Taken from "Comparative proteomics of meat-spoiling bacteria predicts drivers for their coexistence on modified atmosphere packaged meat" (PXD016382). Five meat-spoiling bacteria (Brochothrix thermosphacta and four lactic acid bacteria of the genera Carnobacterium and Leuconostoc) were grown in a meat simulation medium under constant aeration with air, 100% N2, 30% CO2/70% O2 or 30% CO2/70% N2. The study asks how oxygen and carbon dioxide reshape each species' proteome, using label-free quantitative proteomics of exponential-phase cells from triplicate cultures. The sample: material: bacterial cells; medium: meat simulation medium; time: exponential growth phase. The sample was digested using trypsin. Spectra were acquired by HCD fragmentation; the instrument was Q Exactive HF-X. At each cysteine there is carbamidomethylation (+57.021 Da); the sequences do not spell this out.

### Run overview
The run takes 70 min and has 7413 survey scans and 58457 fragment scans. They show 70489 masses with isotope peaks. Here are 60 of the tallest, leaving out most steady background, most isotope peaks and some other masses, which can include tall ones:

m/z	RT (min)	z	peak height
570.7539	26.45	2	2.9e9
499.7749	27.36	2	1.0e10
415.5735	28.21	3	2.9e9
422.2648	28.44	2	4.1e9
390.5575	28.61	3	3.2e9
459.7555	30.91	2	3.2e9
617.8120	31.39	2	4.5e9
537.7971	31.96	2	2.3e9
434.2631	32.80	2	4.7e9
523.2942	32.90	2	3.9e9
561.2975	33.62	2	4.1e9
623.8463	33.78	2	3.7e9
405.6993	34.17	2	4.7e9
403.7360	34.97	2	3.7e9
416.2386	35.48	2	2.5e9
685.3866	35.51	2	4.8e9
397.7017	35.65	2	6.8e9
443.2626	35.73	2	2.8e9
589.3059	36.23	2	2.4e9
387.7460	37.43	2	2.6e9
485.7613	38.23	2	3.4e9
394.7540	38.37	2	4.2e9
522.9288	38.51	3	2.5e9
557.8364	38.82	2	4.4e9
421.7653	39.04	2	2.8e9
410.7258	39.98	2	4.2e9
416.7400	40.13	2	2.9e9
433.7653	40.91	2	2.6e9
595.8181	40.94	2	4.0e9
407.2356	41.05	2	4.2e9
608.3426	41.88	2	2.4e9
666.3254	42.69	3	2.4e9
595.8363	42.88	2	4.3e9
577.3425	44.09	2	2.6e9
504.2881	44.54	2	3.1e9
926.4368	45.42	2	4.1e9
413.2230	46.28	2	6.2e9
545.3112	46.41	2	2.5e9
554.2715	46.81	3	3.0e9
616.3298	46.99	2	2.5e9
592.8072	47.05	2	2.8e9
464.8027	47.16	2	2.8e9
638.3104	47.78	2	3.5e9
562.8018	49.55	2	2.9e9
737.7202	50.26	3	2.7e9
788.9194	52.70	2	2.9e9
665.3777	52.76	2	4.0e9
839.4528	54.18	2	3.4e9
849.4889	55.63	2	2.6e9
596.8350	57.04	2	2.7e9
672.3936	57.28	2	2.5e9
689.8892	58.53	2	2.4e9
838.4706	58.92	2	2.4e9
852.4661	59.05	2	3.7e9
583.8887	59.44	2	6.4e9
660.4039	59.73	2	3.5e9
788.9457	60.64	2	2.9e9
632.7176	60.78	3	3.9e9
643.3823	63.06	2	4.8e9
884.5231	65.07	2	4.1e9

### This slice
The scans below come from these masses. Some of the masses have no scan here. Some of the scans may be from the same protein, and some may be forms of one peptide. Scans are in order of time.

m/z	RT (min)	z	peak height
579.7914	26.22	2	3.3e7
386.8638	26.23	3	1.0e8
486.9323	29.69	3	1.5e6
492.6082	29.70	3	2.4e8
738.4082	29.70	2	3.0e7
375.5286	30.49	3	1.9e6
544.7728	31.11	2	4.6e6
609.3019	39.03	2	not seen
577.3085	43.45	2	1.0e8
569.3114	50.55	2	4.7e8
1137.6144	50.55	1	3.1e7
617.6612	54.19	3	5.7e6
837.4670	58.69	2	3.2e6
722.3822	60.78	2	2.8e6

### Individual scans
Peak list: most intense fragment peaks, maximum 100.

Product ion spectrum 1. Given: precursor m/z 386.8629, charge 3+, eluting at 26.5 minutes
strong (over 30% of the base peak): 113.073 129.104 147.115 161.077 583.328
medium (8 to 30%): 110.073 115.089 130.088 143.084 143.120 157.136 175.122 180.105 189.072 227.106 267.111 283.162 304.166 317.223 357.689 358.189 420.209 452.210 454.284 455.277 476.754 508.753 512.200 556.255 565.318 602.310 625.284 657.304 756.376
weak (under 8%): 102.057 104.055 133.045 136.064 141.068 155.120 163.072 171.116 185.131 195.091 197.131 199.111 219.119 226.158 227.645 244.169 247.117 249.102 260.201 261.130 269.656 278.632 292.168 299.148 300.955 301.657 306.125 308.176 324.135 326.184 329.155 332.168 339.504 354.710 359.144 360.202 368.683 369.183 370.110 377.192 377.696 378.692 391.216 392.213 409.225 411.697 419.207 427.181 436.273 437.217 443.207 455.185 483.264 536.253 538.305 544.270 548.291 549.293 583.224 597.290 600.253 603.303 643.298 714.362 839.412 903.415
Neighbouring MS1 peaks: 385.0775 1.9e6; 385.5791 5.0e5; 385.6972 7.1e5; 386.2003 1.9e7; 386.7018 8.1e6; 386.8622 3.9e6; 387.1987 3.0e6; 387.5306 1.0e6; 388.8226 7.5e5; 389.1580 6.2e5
Peak assignments:
102.06  Imm-E
104.06  Imm-M
110.07  Imm-H
115.09  a(2)
143.08  b(2)
175.12  y(1)
278.63  y(4)^2+
304.17  y(2)
329.16  y(5)^2+
339.50  y(8)^3+
378.69  y(6)^2+
419.21  b(8)-H2O^2+
420.21  y(7)-CH4SO^2+
443.21  y(7)-H2O^2+
452.21  y(7)^2+
476.75  y(8)-CH4SO^2+
508.75  y(8)^2+
544.27  y(9)^2+
556.26  y(4)
657.30  y(5)
756.38  y(6)
839.41  y(7)-CH4SO
903.42  y(7)
Assignment: AAIM[Oxidation]VTHDER (confidence 0.99)
Protein: ABC transporter ATP-binding protein (BTBSAS_10224, A0A1D2KCC4)

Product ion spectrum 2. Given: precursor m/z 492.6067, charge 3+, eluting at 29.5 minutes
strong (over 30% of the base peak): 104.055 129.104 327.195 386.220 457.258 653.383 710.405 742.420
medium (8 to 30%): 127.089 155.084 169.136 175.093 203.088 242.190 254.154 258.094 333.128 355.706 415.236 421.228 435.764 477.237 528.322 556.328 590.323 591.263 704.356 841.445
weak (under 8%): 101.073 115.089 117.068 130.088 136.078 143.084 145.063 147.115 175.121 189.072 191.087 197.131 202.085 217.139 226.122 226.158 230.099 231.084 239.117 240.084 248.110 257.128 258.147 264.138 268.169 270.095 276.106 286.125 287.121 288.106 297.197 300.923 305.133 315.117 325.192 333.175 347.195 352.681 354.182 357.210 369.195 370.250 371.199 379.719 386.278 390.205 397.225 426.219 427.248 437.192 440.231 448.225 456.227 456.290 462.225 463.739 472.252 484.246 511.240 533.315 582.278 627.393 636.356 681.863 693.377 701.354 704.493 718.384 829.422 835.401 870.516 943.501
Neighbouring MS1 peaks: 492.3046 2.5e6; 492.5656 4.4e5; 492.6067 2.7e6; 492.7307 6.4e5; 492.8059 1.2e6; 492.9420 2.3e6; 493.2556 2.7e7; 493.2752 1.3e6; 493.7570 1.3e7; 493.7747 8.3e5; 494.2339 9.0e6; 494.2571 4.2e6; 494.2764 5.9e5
Peak assignments:
101.07  Imm-Q
129.10  y(1)-H2O
130.09  y(1)-NH3
136.08  Imm-Y
147.12  y(1)
242.19  b(2)
258.15  y(2)-H2O
370.25  b(3)
379.72  b(6)^2+
390.21  y(4)
463.74  y(9)-NH3^2+
472.25  y(9)^2+
477.24  y(5)
533.32  b(4)
590.32  y(6)
681.86  y(12)^2+
701.35  y(7)-NH3
718.38  y(7)
829.42  y(8)-NH3
943.50  y(9)
Assignment: LKQYPQQLSGGEK (confidence 0.90)
Protein: ABC transporter ATP-binding protein (BTBSAS_10224, A0A1D2KCC4)
Probably mixed in: IKDVIGPGGK [z=2] - y(5) 415.24, b(4) 456.29, y(6) 528.32, y(7) 627.39, y(8) 742.42, y(9) 870.52

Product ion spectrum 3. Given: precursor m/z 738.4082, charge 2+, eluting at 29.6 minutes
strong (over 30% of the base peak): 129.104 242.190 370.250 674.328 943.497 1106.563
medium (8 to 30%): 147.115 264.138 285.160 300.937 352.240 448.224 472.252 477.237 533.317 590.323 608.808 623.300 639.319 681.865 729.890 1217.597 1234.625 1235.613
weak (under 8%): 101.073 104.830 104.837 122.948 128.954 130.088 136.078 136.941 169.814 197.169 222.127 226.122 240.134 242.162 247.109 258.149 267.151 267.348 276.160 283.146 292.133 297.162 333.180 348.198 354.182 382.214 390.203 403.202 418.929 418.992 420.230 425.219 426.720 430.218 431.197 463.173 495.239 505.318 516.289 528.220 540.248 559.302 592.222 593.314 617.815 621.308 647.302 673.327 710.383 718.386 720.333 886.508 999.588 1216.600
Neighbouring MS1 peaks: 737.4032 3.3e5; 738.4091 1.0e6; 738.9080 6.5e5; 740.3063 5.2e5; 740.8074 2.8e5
Same neutral mass as scan 2, in a different charge state and at about the same time. The peaks in common include scan 2's y(1), y(4), y(5), y(6), y(7), y(9), y(9)^2+ and y(12)^2+.
Peak assignments:
101.07  Imm-Q
129.10  y(1)-H2O
130.09  y(1)-NH3
136.08  Imm-Y
147.12  y(1)
226.12  internal PQ
242.19  b(2)
258.15  y(2)-H2O
264.14  internal QY-CO
276.16  y(2)
292.13  internal QY
333.18  y(3)
352.24  b(3)-H2O
354.18  internal PQQ
370.25  b(3)
390.20  y(4)
420.23  internal KQY
472.25  y(9)^2+
477.24  y(5)
505.32  a(4)
516.29  b(4)-NH3
533.32  b(4)
590.32  y(6)
608.81  y(11)-H2O^2+
617.82  y(11)^2+
681.87  y(12)^2+
718.39  y(7)
729.89  prec-NH3^2+
943.50  y(9)
1106.56  y(10)
1217.60  y(11)-NH3
1234.63  y(11)
Assignment: LKQYPQQLSGGEK (confidence 0.99)
Protein: ABC transporter ATP-binding protein (BTBSAS_10224, A0A1D2KCC4)

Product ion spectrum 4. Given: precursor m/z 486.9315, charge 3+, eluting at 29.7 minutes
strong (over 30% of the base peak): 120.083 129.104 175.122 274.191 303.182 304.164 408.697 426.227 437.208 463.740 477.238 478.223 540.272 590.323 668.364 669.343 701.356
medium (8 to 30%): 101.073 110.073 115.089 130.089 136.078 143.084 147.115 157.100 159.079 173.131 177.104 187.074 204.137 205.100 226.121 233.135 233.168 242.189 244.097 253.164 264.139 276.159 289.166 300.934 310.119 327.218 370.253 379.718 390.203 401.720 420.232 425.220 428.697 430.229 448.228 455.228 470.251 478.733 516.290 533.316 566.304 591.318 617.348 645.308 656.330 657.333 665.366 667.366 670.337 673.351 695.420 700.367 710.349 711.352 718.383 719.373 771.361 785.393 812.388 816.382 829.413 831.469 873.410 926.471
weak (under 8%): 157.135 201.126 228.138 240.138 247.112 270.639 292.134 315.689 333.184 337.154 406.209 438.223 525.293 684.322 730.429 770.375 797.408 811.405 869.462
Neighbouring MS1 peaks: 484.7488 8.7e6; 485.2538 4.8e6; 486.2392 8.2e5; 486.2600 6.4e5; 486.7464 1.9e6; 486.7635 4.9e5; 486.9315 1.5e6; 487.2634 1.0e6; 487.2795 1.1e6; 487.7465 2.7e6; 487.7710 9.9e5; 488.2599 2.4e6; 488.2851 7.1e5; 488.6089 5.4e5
Against scan 2, the neutral mass is about 17.03 Da lighter. The peaks in common include scan 2's b(2), b(3), b(4), y(1), y(4), y(5), y(6) and y(7). Moved by the same mass, divided by the ion's charge: scan 2's y(9) to 926.47, y(9)^2+ to 463.74, y(12)^2+ to 673.35.
Peak assignments:
101.07  Imm-Q
129.10  y(1)-H2O
130.09  y(1)-NH3
136.08  Imm-Y
147.12  y(1)
242.19  b(2)
244.10  internal GGE
276.16  y(2)
315.69  b(5)^2+
333.18  y(3)
337.15  internal PQ[Ammonia-loss]Q
370.25  b(3)
390.20  y(4)
406.21  y(8)-H2O^2+
420.23  internal KQY
426.23  b(7)-H2O^2+
455.23  y(9)-NH3^2+
463.74  y(9)^2+
477.24  y(5)
516.29  b(4)-NH3
533.32  b(4)
590.32  y(6)
673.35  y(12)^2+
700.37  y(7)-H2O
701.36  y(7)-NH3
718.38  y(7)
811.41  y(8)-H2O
812.39  y(8)-NH3
829.41  y(8)
869.46  b(7)
926.47  y(9)
Assignment: LKQYPQ[Ammonia-loss]QLSGGEK (confidence 0.50); or LKQYPQQ[Ammonia-loss]LSGGEK (confidence 0.25)
Same sequence; the site is what is uncertain.
Protein: ABC transporter ATP-binding protein (BTBSAS_10224, A0A1D2KCC4), if the peptide is right

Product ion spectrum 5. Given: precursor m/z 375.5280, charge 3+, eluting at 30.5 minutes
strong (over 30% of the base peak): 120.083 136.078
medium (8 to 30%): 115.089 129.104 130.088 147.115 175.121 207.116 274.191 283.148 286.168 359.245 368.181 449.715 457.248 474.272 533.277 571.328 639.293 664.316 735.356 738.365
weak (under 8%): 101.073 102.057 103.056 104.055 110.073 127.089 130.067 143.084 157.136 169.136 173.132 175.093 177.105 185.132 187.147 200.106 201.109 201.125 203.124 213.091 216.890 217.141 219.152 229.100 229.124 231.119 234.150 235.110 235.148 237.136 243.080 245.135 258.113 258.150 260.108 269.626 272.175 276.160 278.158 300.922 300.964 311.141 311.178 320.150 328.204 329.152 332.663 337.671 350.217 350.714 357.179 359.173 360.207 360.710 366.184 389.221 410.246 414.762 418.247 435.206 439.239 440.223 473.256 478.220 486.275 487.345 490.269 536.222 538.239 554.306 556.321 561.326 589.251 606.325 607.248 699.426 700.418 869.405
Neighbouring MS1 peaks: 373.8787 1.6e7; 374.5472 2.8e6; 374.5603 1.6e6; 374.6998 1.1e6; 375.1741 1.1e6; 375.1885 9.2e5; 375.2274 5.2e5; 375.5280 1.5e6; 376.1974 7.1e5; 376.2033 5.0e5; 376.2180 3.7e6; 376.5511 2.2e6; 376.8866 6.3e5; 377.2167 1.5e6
Peak assignments:
102.06  Imm-E
104.06  Imm-M
110.07  Imm-H
115.09  a(2)
143.08  b(2)
175.12  y(1)
269.63  y(4)^2+
311.14  y(5)-H2O^2+
320.15  y(5)^2+
435.21  y(7)^2+
538.24  y(4)
639.29  y(5)
738.37  y(6)
869.41  y(7)
Assignment: AAIMVTHD[Dehydrated]ER (confidence 0.25); or AAIMVTHDE[Dehydrated]R (confidence 0.15)
Same sequence; the site is what is uncertain.
Protein: ABC transporter ATP-binding protein (BTBSAS_10224, A0A1D2KCC4), if the peptide is right

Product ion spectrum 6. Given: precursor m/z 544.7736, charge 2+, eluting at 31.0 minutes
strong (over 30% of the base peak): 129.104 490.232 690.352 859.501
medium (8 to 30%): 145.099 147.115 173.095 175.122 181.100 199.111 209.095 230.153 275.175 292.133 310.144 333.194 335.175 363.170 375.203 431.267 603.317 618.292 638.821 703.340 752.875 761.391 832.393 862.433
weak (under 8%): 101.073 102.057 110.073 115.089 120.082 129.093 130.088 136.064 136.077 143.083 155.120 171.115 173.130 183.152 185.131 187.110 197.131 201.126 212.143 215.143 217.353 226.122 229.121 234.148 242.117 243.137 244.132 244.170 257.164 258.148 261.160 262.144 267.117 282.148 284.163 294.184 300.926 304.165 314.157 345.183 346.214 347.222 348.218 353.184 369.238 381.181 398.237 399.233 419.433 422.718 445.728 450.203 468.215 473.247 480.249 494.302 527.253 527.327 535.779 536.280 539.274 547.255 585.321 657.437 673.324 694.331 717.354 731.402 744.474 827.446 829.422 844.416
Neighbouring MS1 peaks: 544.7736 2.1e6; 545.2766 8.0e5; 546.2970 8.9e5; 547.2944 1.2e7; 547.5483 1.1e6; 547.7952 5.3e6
Peak assignments:
102.06  a(1)
175.12  y(1)
199.11  a(2)
209.10  b(2)-H2O
304.17  y(2)
310.14  b(3)-H2O
375.20  y(3)
381.18  b(4)-H2O
422.72  y(8)-H2O^2+
468.22  b(5)-H2O
480.25  y(9)^2+
490.23  y(4)
603.32  y(5)
673.32  y(6)-NH3
690.35  y(6)
761.39  y(7)
862.43  y(8)
Assignment: EPTASLDAER (confidence 0.99)
Protein: ABC transporter ATP-binding protein (BTBSAS_10224, A0A1D2KCC4)

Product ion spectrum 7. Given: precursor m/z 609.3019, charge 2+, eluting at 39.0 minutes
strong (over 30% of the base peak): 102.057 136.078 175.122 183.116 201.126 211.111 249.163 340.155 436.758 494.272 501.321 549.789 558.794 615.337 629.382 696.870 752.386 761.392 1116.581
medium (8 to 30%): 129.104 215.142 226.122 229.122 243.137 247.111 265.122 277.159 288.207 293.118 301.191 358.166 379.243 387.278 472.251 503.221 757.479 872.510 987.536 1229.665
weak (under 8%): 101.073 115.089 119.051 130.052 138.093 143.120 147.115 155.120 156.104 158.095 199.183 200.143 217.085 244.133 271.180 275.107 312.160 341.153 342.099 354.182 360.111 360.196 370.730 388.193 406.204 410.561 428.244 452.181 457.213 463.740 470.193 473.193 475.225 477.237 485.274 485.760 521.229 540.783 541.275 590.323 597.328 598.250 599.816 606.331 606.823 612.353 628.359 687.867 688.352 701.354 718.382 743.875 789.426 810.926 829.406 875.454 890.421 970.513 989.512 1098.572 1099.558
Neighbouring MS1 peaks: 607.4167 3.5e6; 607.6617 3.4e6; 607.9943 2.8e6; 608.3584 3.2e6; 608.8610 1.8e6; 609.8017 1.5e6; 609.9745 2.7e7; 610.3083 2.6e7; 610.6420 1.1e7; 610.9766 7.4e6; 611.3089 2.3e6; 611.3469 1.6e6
Relative to scan 2, the neutral mass is about 258.21 Da lighter. Shared peaks include scan 2's y(1), y(5), y(6), y(7) and y(9)^2+. Shifted by that mass: scan 2's b(4) to 275.11 (b(2) here).
Peak assignments:
101.07  Imm-Q
102.06  Imm-E
129.10  y(1)-H2O
136.08  Imm-Y
147.12  y(1)
247.11  a(2)
275.11  b(2)
463.74  y(9)-NH3^2+
472.25  y(9)^2+
477.24  y(5)
590.32  y(6)
701.35  y(7)-NH3
718.38  y(7)
Assignment: [Gln->pyro-Glu]-QYPQQLSGGEK (confidence 0.90)
Protein: ABC transporter ATP-binding protein (BTBSAS_10224, A0A1D2KCC4)

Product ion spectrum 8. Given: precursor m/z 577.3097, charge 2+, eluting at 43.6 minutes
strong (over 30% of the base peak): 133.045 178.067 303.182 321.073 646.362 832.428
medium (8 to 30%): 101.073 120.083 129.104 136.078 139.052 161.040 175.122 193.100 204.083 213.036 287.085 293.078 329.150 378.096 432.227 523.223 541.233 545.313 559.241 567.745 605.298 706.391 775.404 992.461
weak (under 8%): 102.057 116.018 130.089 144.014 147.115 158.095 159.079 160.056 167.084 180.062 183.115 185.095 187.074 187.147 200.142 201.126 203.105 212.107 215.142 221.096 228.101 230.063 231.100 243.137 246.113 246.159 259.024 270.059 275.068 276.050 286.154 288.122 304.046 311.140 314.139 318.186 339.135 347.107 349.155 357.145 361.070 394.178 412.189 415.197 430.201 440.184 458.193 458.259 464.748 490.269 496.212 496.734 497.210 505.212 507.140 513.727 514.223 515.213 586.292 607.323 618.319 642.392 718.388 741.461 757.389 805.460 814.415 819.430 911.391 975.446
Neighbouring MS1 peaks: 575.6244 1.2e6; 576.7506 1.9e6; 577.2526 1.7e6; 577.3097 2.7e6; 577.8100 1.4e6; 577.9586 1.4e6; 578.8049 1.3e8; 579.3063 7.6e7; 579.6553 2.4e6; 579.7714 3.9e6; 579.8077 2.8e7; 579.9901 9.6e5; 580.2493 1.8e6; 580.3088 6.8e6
Peak assignments:
101.07  Imm-Q
102.06  Imm-E
129.10  y(1)-H2O
130.09  y(1)-NH3
136.08  Imm-Y
147.12  y(1)
193.10  a(2)
200.14  y(2)-H2O
201.13  y(2)-NH3
221.10  b(2)
349.16  b(3)
458.26  y(8)-H2O^2+
545.31  prec-CH4SO^2+
607.32  y(5)
642.39  y(6)-CH4SO
706.39  y(6)
741.46  y(7)-CH4SO
805.46  y(7)
Assignment: GYQVVEM[Oxidation]LAK (confidence 0.90)
Protein: ABC transporter ATP-binding protein (BTBSAS_10224, A0A1D2KCC4)

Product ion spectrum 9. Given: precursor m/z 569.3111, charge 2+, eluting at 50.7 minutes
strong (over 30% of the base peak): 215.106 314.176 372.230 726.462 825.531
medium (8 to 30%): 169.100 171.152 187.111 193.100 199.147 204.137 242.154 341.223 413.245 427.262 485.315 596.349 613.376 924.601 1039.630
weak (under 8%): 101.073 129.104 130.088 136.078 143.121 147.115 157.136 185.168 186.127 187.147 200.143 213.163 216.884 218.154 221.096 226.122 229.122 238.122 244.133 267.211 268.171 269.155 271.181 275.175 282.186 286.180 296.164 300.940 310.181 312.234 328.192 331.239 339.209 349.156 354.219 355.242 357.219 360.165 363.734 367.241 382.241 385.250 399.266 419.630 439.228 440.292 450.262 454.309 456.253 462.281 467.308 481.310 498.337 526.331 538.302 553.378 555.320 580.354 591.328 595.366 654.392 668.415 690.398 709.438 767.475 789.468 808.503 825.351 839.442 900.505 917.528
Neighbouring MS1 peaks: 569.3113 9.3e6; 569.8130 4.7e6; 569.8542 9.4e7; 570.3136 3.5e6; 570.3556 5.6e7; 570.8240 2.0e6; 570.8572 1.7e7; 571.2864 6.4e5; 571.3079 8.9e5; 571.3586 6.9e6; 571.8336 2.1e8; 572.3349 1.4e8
Relative to scan 8, the neutral mass is about 16.00 Da lighter. Recurring here: scan 8's b(2), b(3) and y(1). Shifted by that mass: that scan's y(5) to 591.33, y(6) to 690.40, y(7) to 789.47.
Peak assignments:
101.07  Imm-Q
129.10  y(1)-H2O
130.09  y(1)-NH3
136.08  Imm-Y
147.12  y(1)
193.10  a(2)
200.14  y(2)-H2O
218.15  y(2)
221.10  b(2)
296.16  y(5)^2+
331.24  y(3)
349.16  b(3)
450.26  y(8)-H2O^2+
462.28  y(4)
591.33  y(5)
690.40  y(6)
789.47  y(7)
900.51  y(8)-NH3
917.53  y(8)
Assignment: GYQVVEMLAK (confidence 0.90)
Protein: ABC transporter ATP-binding protein (BTBSAS_10224, A0A1D2KCC4)

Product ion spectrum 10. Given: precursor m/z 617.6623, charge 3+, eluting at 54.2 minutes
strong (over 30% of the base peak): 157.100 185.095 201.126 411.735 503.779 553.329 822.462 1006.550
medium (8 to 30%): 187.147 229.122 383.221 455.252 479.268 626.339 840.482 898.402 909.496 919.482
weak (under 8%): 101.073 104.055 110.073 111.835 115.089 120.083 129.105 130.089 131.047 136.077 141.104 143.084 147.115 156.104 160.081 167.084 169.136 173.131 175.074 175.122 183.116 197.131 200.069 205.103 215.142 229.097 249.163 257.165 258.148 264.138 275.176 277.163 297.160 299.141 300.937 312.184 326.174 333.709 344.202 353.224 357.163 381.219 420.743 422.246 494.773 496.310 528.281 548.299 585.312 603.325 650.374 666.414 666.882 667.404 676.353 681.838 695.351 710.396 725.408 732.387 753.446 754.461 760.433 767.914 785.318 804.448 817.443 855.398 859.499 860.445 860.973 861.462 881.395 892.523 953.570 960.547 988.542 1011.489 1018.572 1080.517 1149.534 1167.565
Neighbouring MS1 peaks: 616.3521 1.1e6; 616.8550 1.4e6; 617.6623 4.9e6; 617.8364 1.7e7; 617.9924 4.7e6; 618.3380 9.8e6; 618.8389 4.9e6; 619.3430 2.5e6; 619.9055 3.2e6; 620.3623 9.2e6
Peak assignments:
110.07  Imm-H
131.05  b(1)
175.12  y(1)
200.07  b(2)-H2O
258.15  internal SLG
299.14  b(3)-H2O
312.18  y(2)
333.71  y(6)^2+
383.22  y(3)
411.74  y(8)-H2O^2+
420.74  y(8)^2+
496.31  y(4)
553.33  y(5)
666.41  y(6)
666.88  y(12)^2+
710.40  y(13)^2+
753.45  y(7)
767.91  y(14)^2+
785.32  b(7)
817.44  y(15)^2+
822.46  y(8)-H2O
840.48  y(8)
860.97  y(16)^2+
898.40  b(8)
953.57  y(9)
1011.49  b(9)
1080.52  b(10)-H2O
Assignment: [Carbamyl]-SSVDSHELLSSLGLAHR (confidence 0.85)
Protein: ABC transporter ATP-binding protein (BTBSAS_10224, A0A1D2KCC4)

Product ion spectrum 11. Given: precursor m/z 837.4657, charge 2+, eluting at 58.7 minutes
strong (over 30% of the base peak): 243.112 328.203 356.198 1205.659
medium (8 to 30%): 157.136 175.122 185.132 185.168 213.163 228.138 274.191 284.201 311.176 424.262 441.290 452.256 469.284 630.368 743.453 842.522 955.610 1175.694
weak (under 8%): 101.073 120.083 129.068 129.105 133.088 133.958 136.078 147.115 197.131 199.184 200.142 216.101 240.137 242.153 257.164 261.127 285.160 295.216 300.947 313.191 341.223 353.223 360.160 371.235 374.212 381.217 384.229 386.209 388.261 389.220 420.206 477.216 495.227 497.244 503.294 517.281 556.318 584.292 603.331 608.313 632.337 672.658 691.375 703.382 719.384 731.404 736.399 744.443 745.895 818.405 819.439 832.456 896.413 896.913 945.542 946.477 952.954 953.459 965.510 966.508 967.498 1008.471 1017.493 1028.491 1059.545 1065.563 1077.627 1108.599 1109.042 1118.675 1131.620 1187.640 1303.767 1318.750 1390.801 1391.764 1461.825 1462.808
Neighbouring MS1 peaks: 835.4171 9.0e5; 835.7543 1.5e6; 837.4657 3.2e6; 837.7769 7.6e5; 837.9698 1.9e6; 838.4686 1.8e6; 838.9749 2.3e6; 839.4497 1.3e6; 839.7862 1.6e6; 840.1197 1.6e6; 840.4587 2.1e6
Peak assignments:
101.07  a(2)
129.07  b(2)
129.11  y(1)-H2O
136.08  Imm-Y
147.12  y(1)
243.11  b(3)
328.20  a(4)
341.22  internal NLI
356.20  b(4)
371.24  y(3)-NH3
374.21  internal IPY
388.26  y(3)
441.29  a(5)
452.26  b(5)-NH3
469.28  b(5)
503.29  y(4)
603.33  y(10)^2+
632.34  y(5)
731.40  y(6)
832.46  y(7)
945.54  y(8)
1108.60  y(9)
1187.64  y(10)-H2O
1205.66  y(10)
1318.75  y(11)
Assignment: GANLIPYLTVEDQLK (confidence 0.90)
Protein: ABC transporter ATP-binding protein (BTBSAS_10224, A0A1D2KCC4)

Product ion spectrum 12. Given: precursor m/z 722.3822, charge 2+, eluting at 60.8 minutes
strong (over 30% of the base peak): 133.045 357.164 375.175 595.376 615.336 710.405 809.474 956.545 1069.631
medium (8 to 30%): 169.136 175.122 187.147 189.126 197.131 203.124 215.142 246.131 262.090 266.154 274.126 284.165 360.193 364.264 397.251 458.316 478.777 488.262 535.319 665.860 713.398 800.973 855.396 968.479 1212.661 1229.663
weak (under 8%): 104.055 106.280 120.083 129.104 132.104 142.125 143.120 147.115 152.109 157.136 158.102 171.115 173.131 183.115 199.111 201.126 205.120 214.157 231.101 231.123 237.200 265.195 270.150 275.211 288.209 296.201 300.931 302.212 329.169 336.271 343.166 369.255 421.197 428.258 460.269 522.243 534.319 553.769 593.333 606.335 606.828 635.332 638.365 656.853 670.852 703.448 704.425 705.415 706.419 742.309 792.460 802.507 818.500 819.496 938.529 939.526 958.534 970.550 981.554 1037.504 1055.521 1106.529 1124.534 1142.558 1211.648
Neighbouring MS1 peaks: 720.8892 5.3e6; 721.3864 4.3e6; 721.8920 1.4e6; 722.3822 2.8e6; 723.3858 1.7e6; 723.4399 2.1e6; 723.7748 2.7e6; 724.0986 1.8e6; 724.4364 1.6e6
Peak assignments:
132.10  y(1)
171.12  y(2)-H2O
189.13  y(2)
302.21  y(3)
742.31  b(7)
855.40  b(8)
968.48  b(9)
1037.50  b(10)-H2O
1055.52  b(10)
1124.53  b(11)-H2O
1142.56  b(11)
Assignment: SSVDSHELLSSLGL (confidence 0.90)
Protein: ABC transporter ATP-binding protein (BTBSAS_10224, A0A1D2KCC4)

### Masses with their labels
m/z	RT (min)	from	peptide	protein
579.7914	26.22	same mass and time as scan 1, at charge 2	AAIM[Oxidation]VTHDER	ABC transporter ATP-binding protein (A0A1D2KCC4)
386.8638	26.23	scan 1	AAIM[Oxidation]VTHDER	ABC transporter ATP-binding protein (A0A1D2KCC4)
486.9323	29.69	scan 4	LKQYPQ[Ammonia-loss]QLSGGEK (uncertain)	ABC transporter ATP-binding protein (A0A1D2KCC4), if the peptide is right
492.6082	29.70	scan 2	LKQYPQQLSGGEK	ABC transporter ATP-binding protein (A0A1D2KCC4)
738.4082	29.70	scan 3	LKQYPQQLSGGEK	ABC transporter ATP-binding protein (A0A1D2KCC4)
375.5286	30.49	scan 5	AAIMVTHD[Dehydrated]ER (only a guess)	ABC transporter ATP-binding protein (A0A1D2KCC4), if the peptide is right
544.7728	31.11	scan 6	EPTASLDAER	ABC transporter ATP-binding protein (A0A1D2KCC4)
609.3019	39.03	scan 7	[Gln->pyro-Glu]-QYPQQLSGGEK	ABC transporter ATP-binding protein (A0A1D2KCC4)
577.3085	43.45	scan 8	GYQVVEM[Oxidation]LAK	ABC transporter ATP-binding protein (A0A1D2KCC4)
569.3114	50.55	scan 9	GYQVVEMLAK	ABC transporter ATP-binding protein (A0A1D2KCC4)
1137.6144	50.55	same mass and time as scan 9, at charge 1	GYQVVEMLAK	ABC transporter ATP-binding protein (A0A1D2KCC4)
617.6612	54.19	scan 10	[Carbamyl]-SSVDSHELLSSLGLAHR	ABC transporter ATP-binding protein (A0A1D2KCC4)
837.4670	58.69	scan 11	GANLIPYLTVEDQLK	ABC transporter ATP-binding protein (A0A1D2KCC4)
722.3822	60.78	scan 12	SSVDSHELLSSLGL	ABC transporter ATP-binding protein (A0A1D2KCC4)

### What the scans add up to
- Scans 1, 2, 3, 6, 7, 8, 9, 10, 11 and 12: 8 peptides of ABC transporter ATP-binding protein (BTBSAS_10224, A0A1D2KCC4). These scans cover residues 94-108, 118-147, 167-186 and 194-203 of its 230 residues. Scans 4 and 5 may belong here too.